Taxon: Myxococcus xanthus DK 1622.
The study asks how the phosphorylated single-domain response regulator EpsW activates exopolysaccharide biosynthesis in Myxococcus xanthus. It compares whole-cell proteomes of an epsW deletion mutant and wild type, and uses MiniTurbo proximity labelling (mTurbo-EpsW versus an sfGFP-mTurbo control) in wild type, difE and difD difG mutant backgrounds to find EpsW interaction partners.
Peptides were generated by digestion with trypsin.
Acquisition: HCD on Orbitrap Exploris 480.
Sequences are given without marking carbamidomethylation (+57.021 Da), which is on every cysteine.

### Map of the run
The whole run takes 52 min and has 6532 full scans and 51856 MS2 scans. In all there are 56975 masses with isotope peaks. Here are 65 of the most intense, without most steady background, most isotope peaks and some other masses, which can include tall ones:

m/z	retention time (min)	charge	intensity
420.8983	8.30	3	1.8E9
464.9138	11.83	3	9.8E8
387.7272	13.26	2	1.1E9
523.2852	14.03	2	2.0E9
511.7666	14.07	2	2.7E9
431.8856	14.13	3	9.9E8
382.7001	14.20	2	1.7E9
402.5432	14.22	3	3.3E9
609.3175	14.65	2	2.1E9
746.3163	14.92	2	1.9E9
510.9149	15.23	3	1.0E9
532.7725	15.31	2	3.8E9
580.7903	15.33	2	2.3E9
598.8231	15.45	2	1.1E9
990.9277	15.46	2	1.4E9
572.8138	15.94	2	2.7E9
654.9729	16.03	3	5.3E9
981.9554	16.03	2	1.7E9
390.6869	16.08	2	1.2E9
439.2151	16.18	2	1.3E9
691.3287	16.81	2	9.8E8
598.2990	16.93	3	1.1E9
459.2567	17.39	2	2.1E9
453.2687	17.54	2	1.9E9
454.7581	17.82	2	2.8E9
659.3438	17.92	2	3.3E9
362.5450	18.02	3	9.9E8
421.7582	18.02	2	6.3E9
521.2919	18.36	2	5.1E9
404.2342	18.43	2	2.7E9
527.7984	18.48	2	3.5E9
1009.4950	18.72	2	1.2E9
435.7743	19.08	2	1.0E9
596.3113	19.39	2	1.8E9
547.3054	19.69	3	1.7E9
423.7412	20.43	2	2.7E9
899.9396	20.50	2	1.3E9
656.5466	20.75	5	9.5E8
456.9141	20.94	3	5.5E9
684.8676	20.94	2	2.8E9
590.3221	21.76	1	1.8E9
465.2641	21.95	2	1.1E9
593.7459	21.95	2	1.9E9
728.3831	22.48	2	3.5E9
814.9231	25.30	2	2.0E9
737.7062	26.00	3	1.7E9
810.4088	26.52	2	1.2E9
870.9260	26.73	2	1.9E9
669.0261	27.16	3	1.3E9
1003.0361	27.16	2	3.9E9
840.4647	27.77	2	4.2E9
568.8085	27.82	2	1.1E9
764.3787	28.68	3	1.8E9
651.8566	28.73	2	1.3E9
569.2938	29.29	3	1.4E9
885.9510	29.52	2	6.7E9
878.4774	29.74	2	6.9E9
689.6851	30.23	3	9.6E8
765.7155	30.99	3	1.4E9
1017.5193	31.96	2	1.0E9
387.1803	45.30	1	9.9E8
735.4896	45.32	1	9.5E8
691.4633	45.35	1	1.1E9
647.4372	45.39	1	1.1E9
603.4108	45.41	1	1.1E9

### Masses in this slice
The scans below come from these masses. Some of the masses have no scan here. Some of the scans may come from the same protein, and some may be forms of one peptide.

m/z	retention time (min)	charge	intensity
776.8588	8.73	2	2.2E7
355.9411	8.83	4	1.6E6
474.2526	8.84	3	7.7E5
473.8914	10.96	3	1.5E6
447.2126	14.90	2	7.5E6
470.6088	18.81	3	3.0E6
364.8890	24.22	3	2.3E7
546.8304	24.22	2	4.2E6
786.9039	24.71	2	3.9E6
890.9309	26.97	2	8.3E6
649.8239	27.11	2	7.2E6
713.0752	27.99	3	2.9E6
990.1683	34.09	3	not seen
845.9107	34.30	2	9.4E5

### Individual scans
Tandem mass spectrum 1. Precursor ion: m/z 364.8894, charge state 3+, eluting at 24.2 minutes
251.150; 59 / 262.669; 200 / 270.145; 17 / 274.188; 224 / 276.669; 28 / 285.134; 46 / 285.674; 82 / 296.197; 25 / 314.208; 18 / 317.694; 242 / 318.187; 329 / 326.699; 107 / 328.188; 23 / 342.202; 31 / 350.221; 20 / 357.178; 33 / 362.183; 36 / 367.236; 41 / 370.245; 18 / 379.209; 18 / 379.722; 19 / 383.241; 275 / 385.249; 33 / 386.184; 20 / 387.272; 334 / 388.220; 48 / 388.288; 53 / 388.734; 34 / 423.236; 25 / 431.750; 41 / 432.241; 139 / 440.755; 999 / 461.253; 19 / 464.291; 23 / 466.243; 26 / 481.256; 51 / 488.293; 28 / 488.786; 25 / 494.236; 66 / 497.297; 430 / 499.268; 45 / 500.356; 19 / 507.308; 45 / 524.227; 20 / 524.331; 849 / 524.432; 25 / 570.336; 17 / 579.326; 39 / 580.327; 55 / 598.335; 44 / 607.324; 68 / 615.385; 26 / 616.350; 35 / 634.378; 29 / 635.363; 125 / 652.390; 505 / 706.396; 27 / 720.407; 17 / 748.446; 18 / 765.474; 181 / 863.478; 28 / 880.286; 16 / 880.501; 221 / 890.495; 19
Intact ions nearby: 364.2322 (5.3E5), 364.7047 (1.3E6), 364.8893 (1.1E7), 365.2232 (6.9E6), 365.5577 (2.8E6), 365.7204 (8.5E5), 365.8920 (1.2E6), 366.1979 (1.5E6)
Ion assignments: 440.755 [y7++] | 524.331 [y4+] | 652.390 [y5+] | 497.297 [y8++] | 387.272 [y3+] | 318.187 [y5-NH3++] | 383.241 [y6++] | 274.188 [y2+] | 880.501 [y7+] | 262.669 [y4++] | 765.474 [y6+] | 432.241 [y7-NH3++] | 635.363 [y5-NH3+] | 326.699 [y5++] | 494.236 [internal-DLQH] | 251.150 [internal-HL] | 507.308 [y4-NH3+] | 431.750 [y7-H2O++] | 357.178 [internal-DLQ] | 342.202 [internal-IDL] | 488.293 [y8-H2O++] | 863.478 [y7-NH3+] | 706.396 [b6+] | 488.786 [y8-NH3++] | 328.188 [b3+] | 350.221 [internal-HLV] | 748.446 [y6-NH3+] | 379.209 [internal-LQH] | 370.245 [y3-NH3+]
Putative IDs: {"VIDLQHLVR": 0.99}
Protein: ATPase, AAA family (MXAN_5666, Q1D0L9)

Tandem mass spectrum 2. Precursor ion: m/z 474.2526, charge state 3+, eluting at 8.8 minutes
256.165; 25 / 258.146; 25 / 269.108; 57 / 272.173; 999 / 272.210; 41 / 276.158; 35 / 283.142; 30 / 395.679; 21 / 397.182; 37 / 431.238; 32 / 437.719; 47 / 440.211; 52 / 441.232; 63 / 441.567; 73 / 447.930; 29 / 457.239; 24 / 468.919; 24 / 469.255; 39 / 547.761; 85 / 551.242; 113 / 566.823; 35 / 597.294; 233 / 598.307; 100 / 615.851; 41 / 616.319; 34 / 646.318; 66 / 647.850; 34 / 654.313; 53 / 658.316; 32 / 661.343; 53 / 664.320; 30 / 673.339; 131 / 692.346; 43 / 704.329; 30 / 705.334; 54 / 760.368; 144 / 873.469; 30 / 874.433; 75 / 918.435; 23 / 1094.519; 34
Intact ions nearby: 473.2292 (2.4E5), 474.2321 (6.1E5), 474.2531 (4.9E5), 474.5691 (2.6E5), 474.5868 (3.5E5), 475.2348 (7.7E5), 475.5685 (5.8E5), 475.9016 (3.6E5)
Ion assignments: 597.294 [y10++] | 547.761 [y9++] | 874.433 [y7+] | 441.567 [y11+++ isotope] | 441.232 [y11+++] | 661.343 [y11++] | 437.719 [y7++] | 276.158 [y2+] | 1094.519 [y9+] | 658.316 [y5-H2O+] | 258.146 [y2-H2O+]
Putative IDs: {"VKVGYPTRDEEK": 0.90}
Protein: ATPase, AAA family (MXAN_5666, Q1D0L9)

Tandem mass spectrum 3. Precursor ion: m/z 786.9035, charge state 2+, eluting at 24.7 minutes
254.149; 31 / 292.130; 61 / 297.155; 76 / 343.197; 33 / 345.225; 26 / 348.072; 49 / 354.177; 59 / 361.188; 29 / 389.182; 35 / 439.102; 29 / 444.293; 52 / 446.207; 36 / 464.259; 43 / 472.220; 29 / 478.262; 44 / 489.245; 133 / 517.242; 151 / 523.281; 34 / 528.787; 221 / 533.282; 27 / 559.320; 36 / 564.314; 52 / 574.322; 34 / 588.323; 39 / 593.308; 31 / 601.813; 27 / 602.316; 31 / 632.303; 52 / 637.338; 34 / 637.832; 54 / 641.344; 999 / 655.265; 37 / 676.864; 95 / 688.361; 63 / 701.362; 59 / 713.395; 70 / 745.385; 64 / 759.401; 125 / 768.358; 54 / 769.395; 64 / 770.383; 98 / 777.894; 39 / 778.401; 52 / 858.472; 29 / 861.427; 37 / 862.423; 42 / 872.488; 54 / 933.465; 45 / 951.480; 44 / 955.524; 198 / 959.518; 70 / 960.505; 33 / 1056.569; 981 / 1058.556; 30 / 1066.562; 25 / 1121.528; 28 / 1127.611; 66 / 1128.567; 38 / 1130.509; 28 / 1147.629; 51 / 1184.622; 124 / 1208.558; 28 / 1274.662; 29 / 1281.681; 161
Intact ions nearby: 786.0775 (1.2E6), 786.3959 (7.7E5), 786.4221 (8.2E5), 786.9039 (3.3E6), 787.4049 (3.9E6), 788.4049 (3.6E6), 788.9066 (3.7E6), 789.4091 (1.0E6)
Ion assignments: 641.344 [y13++] | 1056.569 [y10+] | 528.787 [y10++] | 1281.681 [y13+] | 517.242 [b6+] | 489.245 [a6+] | 759.401 [y7+] | 1184.622 [y12+] | 676.864 [y14++] | 297.155 [internal-APGA] | 959.518 [y9+] | 1127.611 [y11+] | 688.361 [y6+] | 292.130 [b3+] | 872.488 [y8+] | 444.293 [y4+] | 778.401 [parent-NH3++] | 777.894 [parent-H2O++] | 446.207 [b5+] | 559.320 [y5+] | 389.182 [b4+] | 361.188 [a4+] | 345.225 [y3+]
Putative IDs: {"YGAPGAPSLAEDVVAR": 0.99}
Protein: Dioxygenase (MXAN_5878, Q1D008)
Looks chimeric with: GLATAVSHHGTGLAQPLLDAAEAR [z=3] - 343.197 [b4+] | 632.303 [y6+] | 745.385 [y7+] | 858.472 [y8+] | 955.524 [y9+]

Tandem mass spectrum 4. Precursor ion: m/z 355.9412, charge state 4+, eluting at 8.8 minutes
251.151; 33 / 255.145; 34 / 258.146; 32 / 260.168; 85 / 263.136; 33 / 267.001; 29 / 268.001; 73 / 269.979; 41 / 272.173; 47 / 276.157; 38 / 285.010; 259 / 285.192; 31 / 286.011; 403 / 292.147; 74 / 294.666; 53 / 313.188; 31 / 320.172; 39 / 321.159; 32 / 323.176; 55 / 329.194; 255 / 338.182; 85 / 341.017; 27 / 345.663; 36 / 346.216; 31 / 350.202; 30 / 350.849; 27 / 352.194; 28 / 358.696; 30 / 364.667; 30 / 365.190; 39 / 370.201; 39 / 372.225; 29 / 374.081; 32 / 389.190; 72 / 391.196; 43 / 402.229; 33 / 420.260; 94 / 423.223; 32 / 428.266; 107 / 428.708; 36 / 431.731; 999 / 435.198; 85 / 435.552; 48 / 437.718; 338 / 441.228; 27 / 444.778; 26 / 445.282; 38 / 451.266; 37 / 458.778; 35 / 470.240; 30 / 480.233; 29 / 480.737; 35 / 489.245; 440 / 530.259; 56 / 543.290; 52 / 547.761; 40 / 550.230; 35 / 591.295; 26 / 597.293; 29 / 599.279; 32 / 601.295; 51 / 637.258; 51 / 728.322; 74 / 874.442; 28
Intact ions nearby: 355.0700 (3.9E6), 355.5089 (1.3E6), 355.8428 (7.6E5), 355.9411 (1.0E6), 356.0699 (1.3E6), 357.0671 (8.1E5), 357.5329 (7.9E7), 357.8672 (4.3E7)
Same neutral mass as scan 2, at another charge and at about the same time. Shared peaks include scan 2's y2+, y7++, y9++, y10++ and y11+++.
Ion assignments: 437.718 [y7++] | 292.147 [y7+++] | 389.190 [y6++] | 547.761 [y9++] | 276.157 [y2+] | 451.266 [b8++] | 428.708 [y7-H2O++] | 258.146 [y2-H2O+] | 597.293 [y10++] | 441.228 [y11+++]
Putative IDs: {"VKVGYPTRDEEK": 0.90}
Protein: ATPase, AAA family (MXAN_5666, Q1D0L9)

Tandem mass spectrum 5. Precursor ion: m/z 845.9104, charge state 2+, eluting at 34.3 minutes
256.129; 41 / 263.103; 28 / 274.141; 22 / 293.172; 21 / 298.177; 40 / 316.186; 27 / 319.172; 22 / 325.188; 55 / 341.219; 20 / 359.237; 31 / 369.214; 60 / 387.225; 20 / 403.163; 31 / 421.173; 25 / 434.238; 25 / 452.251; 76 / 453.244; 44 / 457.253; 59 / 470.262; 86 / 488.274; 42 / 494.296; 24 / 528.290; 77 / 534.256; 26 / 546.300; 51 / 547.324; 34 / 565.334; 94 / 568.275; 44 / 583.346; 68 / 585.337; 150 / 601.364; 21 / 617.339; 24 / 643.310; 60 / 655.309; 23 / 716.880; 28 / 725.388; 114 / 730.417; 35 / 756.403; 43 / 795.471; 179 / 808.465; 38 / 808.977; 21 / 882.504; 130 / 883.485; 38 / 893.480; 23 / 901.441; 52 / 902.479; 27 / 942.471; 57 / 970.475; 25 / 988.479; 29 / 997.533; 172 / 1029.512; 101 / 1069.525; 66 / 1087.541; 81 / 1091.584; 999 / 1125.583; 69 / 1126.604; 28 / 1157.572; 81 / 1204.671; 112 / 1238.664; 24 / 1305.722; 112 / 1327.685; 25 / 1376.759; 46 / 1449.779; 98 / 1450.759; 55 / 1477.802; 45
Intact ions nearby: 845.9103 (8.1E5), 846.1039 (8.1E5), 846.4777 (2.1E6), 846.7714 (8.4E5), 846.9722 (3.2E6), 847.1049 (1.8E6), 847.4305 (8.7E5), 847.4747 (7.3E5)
Ion assignments: 1029.512 [y9+] | 1157.572 [y10+] | 528.290 [y5+] | 643.310 [y6+] | 457.253 [y4+] | 942.471 [y8+] | 756.403 [y7+] | 403.163 [b4-H2O+] | 263.103 [b2+] | 534.256 [b5+] | 421.173 [b4+] | 1327.685 [y12+]
Putative IDs: {"DFTGLQSWLDAPNAR": 0.90}
Protein: Dioxygenase (MXAN_5878, Q1D008)
Looks chimeric with: TLTATLPTYLNALSGR [z=2] - 316.186 [b3+] | 319.172 [y3+] | 387.225 [b4+] | 488.274 [b5+] | 617.339 [y6+] | 730.417 [y7+] | 893.480 [y8+] | 1091.584 [y10+] | 1204.671 [y11+] | 1305.722 [y12+] | 1376.759 [y13+] | 1477.802 [y14+]

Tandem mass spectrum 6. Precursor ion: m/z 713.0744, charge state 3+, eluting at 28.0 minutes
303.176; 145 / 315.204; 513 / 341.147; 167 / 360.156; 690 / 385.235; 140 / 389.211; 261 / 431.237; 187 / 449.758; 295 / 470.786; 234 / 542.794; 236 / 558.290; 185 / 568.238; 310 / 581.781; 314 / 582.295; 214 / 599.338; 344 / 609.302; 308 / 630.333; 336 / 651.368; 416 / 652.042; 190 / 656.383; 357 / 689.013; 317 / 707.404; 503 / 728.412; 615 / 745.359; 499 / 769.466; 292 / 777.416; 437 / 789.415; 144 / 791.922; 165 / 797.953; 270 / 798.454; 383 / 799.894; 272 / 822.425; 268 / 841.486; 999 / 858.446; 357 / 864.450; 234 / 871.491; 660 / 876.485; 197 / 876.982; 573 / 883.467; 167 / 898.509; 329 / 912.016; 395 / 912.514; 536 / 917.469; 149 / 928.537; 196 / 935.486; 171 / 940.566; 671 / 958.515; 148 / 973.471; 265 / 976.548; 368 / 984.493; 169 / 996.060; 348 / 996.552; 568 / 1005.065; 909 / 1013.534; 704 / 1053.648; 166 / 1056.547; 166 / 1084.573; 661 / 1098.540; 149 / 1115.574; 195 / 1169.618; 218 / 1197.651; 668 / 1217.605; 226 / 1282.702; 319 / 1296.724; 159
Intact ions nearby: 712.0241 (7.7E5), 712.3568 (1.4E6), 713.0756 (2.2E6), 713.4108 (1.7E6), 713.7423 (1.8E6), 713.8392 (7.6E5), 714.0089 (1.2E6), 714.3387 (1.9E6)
Ion assignments: 841.486 [b8+] | 1005.065 [y19++] | 1013.534 [y9+] | 940.566 [b9+] | 1197.651 [y11+] | 1084.573 [y10+] | 871.491 [y16++] | 728.412 [b7+] | 996.552 [y19-NH3++] | 912.514 [b17++ isotope] | 315.204 [y3+] | 707.404 [parent-NH3+++] | 651.368 [y18+++] | 912.016 [b17++] | 798.454 [b15++] | 976.548 [y18++] | 656.383 [y6+] | 996.060 [b19++] | 599.338 [y11++] | 898.509 [y8+] | 449.758 [y8++] | 769.466 [y7+] | 797.953 [y15++] | 542.794 [y10++] | 470.786 [b9++] | 876.485 [b16++] | 1053.648 [b10+] | 1296.724 [y12+] | 385.235 [y7++]
Putative IDs: {"KGPIFANIVLADEINRAPAK": 0.99}
Protein: ATPase, AAA family (MXAN_5666, Q1D0L9)

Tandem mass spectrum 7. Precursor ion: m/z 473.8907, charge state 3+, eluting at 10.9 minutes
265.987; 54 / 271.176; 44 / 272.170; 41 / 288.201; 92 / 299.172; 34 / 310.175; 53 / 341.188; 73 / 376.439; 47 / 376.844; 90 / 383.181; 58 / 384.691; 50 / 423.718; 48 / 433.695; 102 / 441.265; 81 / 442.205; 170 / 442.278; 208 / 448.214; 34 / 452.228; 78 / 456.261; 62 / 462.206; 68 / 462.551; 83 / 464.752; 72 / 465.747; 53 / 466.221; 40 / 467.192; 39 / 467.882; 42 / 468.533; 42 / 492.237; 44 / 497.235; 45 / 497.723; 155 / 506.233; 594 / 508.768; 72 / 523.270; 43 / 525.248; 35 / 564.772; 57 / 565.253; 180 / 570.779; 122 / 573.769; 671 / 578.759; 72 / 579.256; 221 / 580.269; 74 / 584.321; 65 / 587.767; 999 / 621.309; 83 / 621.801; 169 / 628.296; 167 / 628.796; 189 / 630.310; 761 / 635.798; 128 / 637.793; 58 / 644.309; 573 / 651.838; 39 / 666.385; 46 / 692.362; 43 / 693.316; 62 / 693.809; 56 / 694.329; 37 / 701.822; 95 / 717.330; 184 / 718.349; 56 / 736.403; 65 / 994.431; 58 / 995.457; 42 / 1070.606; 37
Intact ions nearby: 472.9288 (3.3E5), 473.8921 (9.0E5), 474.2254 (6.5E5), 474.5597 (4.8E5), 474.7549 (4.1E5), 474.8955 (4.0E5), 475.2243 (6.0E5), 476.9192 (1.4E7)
Ion assignments: 587.767 [b9++] | 506.233 [b8++] | 644.309 [b10++] | 579.256 [b9-NH3++] | 442.205 [b7++] | 497.723 [b8-NH3++] | 635.798 [b10-NH3++] | 433.695 [b7-NH3++] | 578.759 [b9-H2O++] | 637.793 [y10-NH3++] | 994.431 [b8-NH3+] | 384.691 [b6++]
Putative IDs: {"QDRPDRDQYLN": 0.95}
Protein: Rhomboid family intramembrane serine protease (MXAN_5880, Q1D006)

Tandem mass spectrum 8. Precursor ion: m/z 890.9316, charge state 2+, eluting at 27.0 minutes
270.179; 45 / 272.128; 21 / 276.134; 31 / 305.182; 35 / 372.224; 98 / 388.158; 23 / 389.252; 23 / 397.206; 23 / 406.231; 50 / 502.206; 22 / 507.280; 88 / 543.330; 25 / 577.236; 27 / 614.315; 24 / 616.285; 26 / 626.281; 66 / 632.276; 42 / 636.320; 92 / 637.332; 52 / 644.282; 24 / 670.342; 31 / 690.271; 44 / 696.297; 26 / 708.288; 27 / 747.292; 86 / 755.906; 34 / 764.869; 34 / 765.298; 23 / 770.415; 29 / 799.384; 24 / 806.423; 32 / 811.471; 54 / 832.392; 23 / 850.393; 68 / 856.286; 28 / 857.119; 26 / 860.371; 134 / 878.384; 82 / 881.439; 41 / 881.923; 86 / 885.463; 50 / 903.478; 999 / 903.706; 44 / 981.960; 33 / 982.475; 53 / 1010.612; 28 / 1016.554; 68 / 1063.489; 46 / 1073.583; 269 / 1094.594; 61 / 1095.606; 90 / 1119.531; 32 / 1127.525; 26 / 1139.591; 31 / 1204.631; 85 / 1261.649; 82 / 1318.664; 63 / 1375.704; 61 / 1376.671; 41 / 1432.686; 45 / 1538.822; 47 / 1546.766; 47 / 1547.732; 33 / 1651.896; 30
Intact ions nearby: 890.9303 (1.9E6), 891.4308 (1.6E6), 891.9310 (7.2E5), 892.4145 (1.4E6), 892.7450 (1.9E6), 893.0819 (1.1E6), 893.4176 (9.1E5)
Ion assignments: 903.478 [y9+] | 1073.583 [y11+] | 860.371 [b11-H2O+] | 636.320 [y6+] | 507.280 [y5+] | 747.292 [b10-H2O+] | 881.923 [parent-H2O++] | 1204.631 [y12+] | 878.384 [b11+] | 1261.649 [y13+] | 1016.554 [y10+] | 850.393 [a11+] | 1318.664 [y14+] | 1375.704 [y15+] | 885.463 [y9-H2O+] | 406.231 [y4+] | 1546.766 [y18+] | 1432.686 [y16+] | 690.271 [b9-H2O+] | 305.182 [y3+] | 764.869 [y18-H2O++] | 1547.732 [b18+] | 806.423 [y8+] | 708.288 [b9+] | 577.236 [b8+] | 1127.525 [b14-H2O+] | 388.158 [b5-H2O+] | 765.298 [b10+] | 397.206 [internal-PGLE] | 502.206 [b7-H2O+]
Putative IDs: {"SFGGGGGGMGLPGLETTASK": 0.99}
Protein: Rhomboid family intramembrane serine protease (MXAN_5880, Q1D006)

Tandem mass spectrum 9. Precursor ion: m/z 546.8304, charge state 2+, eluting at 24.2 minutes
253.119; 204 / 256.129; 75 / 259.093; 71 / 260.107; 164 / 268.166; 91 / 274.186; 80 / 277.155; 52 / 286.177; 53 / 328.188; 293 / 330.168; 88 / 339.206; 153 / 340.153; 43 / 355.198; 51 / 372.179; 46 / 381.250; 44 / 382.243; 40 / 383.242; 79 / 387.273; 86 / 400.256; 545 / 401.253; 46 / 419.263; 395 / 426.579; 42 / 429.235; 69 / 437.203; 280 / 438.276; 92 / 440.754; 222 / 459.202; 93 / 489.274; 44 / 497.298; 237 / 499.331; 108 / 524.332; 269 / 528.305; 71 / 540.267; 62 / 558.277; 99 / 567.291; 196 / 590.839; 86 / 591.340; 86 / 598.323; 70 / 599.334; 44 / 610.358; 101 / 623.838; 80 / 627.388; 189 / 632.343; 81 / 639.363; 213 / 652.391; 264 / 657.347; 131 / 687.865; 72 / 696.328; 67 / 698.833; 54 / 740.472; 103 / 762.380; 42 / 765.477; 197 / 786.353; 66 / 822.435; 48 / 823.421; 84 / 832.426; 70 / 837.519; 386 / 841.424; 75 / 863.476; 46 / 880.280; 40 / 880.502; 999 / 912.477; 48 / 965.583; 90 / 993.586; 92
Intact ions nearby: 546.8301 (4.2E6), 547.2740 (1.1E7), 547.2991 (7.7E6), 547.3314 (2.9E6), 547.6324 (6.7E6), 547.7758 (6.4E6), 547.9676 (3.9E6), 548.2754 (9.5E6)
Same neutral mass as scan 1, in a different charge state and at about the same time. Recurring here: that scan's y3+, y4+, y5+, y6+, y6++, y7+, y7++ and y8++.
Ion assignments: 880.502 [y7+] | 328.188 [b3+] | 524.332 [y4+] | 652.391 [y5+] | 497.298 [y8++] | 440.754 [y7++] | 765.477 [y6+] | 993.586 [y8+] | 387.273 [y3+] | 274.186 [y2+] | 383.242 [y6++] | 863.476 [y7-NH3+]
Putative IDs: {"VIDLQHLVR": 0.99}
Protein: ATPase, AAA family (MXAN_5666, Q1D0L9)
Looks chimeric with: VVSLEEPSAY [z=2] - 253.119 [y2+] | 286.177 [b3+] | 340.153 [y3+] | 437.203 [y4+] | 528.305 [b5+] | 657.347 [b6+]

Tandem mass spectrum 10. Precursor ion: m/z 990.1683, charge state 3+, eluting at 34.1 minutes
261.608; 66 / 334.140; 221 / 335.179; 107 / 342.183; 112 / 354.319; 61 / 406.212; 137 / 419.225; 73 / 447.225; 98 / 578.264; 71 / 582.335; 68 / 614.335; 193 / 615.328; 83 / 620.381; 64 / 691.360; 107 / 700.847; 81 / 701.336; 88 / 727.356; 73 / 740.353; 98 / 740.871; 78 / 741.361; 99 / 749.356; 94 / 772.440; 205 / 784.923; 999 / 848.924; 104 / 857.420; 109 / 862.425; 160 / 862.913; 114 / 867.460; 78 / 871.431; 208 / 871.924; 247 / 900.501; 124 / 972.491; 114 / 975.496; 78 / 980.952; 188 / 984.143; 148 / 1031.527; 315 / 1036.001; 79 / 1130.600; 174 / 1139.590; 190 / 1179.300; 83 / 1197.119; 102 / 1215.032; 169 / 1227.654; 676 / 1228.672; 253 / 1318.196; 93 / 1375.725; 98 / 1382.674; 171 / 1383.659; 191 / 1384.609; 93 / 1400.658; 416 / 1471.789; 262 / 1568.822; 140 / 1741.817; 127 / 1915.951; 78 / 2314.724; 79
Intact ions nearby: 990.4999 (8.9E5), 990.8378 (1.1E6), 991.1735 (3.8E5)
Ion assignments: 784.923 [y15++] | 1227.654 [y12+] | 1400.658 [b12+] | 1031.527 [y10+] | 1471.789 [y14+] | 334.140 [b3+] | 871.431 [b15++] | 772.440 [y8+] | 614.335 [y12++] | 1383.659 [b12-NH3+] | 1139.590 [y21++] | 1130.600 [y11+] | 1382.674 [b12-H2O+] | 862.425 [b15-H2O++] | 1568.822 [y15+] | 406.212 [y4+] | 1741.817 [b15+] | 900.501 [y9+] | 862.913 [b15-NH3++] | 342.183 [internal-PPF] | 335.179 [y3+] | 691.360 [b6+] | 447.225 [b4+] | 740.353 [b13-H2O++] | 749.356 [b13++] | 1318.196 [y24++] | 700.847 [b12++] | 578.264 [b5+]
Putative IDs: {"AFDLMLHNDKNTPPFPVMQGPVIAMGK": 0.99}
Protein: Uncharacterized protein (MXAN_7133, Q1CWH7)

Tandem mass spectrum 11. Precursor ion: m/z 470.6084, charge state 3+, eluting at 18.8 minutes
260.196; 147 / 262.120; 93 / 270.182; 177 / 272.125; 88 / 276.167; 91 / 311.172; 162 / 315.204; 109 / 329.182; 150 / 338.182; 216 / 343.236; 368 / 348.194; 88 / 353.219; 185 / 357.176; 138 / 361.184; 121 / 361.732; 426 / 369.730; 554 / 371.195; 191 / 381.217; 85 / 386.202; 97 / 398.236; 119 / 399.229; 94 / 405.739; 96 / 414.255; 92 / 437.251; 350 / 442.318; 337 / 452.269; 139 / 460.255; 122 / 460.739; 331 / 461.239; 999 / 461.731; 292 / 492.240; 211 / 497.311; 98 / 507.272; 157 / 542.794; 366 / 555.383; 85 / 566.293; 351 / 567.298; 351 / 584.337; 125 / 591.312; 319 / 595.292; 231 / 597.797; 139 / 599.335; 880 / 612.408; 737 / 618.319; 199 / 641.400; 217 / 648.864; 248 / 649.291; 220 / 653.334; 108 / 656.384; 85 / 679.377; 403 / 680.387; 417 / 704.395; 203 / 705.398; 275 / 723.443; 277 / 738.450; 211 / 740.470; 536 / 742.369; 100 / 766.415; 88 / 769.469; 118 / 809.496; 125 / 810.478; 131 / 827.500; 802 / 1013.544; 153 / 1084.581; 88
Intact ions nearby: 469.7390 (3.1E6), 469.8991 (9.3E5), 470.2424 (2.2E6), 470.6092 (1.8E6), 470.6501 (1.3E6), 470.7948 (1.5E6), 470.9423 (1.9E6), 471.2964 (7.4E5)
Relative to scan 6, the neutral mass is about 727.40 Da lighter. The peaks in common include scan 6's y3+, y6+, y7+, y9+, y10+, y10++ and y11++.
Ion assignments: 599.335 [y11++] | 542.794 [y10++] | 648.864 [y12++] | 507.272 [y9++] | 1013.544 [y9+] | 769.469 [y7+] | 315.204 [y3+] | 1084.581 [y10+] | 656.384 [y6+]
Putative IDs: {"IVLADEINRAPAK": 0.90}
Protein: ATPase, AAA family (MXAN_5666, Q1D0L9)

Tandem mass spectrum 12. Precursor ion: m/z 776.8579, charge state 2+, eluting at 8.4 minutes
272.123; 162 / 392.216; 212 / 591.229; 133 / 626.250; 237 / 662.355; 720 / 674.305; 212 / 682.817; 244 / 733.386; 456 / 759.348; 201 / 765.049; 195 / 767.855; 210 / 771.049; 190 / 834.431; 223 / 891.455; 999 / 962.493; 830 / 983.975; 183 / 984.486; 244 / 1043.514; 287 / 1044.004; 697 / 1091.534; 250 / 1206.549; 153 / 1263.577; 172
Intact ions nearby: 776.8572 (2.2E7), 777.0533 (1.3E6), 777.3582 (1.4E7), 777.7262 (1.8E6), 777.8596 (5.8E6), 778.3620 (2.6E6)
Ion assignments: 891.455 [y11+] | 962.493 [y12+] | 662.355 [y8+] | 733.386 [y9+] | 1091.534 [y13+] | 682.817 [y16++] | 834.431 [y10+] | 674.305 [y16-NH3++] | 392.216 [y4+] | 767.855 [parent-H2O++] | 1263.577 [y15+] | 272.123 [b3-H2O+] | 1206.549 [y14+] | 591.229 [b6+]
Putative IDs: {"TSTGDEAGTAGGGVASSK": 0.99}
Protein: Uncharacterized protein (MXAN_7133, Q1CWH7)

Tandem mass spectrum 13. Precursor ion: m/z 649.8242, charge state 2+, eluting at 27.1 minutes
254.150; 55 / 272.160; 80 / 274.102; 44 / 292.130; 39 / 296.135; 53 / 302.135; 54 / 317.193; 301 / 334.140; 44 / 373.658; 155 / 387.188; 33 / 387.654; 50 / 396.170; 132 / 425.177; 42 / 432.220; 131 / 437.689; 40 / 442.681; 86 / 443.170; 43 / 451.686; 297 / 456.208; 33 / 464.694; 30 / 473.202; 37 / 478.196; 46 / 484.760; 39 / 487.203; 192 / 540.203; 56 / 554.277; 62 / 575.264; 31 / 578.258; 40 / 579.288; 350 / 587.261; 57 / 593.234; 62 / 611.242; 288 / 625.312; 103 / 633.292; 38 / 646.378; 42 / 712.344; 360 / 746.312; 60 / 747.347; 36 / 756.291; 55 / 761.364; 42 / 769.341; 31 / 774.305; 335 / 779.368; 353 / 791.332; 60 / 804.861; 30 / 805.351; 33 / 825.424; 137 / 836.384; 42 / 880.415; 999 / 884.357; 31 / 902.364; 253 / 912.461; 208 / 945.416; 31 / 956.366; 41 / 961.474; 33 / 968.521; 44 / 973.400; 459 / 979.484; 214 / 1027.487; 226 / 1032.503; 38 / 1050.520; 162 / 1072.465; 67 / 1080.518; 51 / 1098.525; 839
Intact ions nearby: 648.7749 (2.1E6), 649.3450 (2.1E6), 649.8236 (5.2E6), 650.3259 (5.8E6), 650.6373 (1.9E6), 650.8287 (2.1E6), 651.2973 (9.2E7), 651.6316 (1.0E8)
Ion assignments: 1098.525 [y10+] | 712.344 [y6+] | 1027.487 [y9+] | 912.461 [y8+] | 825.424 [y7+] | 625.312 [y5+] | 272.160 [b3+] | 554.277 [y4+] | 254.150 [b3-H2O+] | 1080.518 [y10-H2O+] | 274.102 [internal-ADS] | 387.188 [b4+] | 456.208 [b5-H2O+]
Putative IDs: {"TVADSLSATFMR": 0.99}
Protein: ATPase, AAA family (MXAN_5666, Q1D0L9)

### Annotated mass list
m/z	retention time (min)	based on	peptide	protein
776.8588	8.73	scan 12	TSTGDEAGTAGGGVASSK	Uncharacterized protein (Q1CWH7)
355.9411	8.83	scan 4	VKVGYPTRDEEK	ATPase, AAA family (Q1D0L9)
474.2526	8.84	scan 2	VKVGYPTRDEEK	ATPase, AAA family (Q1D0L9)
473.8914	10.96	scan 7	QDRPDRDQYLN	Rhomboid family intramembrane serine protease (Q1D006)
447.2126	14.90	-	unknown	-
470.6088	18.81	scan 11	IVLADEINRAPAK	ATPase, AAA family (Q1D0L9)
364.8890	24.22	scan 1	VIDLQHLVR	ATPase, AAA family (Q1D0L9)
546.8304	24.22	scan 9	VIDLQHLVR	ATPase, AAA family (Q1D0L9)
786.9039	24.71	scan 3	YGAPGAPSLAEDVVAR	Dioxygenase (Q1D008)
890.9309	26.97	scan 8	SFGGGGGGMGLPGLETTASK	Rhomboid family intramembrane serine protease (Q1D006)
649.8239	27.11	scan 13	TVADSLSATFMR	ATPase, AAA family (Q1D0L9)
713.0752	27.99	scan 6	KGPIFANIVLADEINRAPAK	ATPase, AAA family (Q1D0L9)
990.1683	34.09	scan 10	AFDLMLHNDKNTPPFPVMQGPVIAMGK	Uncharacterized protein (Q1CWH7)
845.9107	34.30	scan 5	DFTGLQSWLDAPNAR	Dioxygenase (Q1D008)

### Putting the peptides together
- Scans 1, 2, 4, 6, 9, 11 and 13: 5 peptides of ATPase, AAA family (MXAN_5666, Q1D0L9). These scans cover residues 66-77, 106-125, 181-192 and 209-217 of its 329 residues.
- Scans 3 and 5: 2 peptides of Dioxygenase (MXAN_5878, Q1D008). These scans cover residues 109-124 and 231-245 of its 291 residues.
- Scans 7 and 8: 2 peptides of Rhomboid family intramembrane serine protease (MXAN_5880, Q1D006). These scans cover residues 6-25 and 232-242 of its 242 residues.
- Scans 10 and 12: 2 peptides of Uncharacterized protein (MXAN_7133, Q1CWH7). These scans cover residues 87-104 and 128-154 of its 168 residues.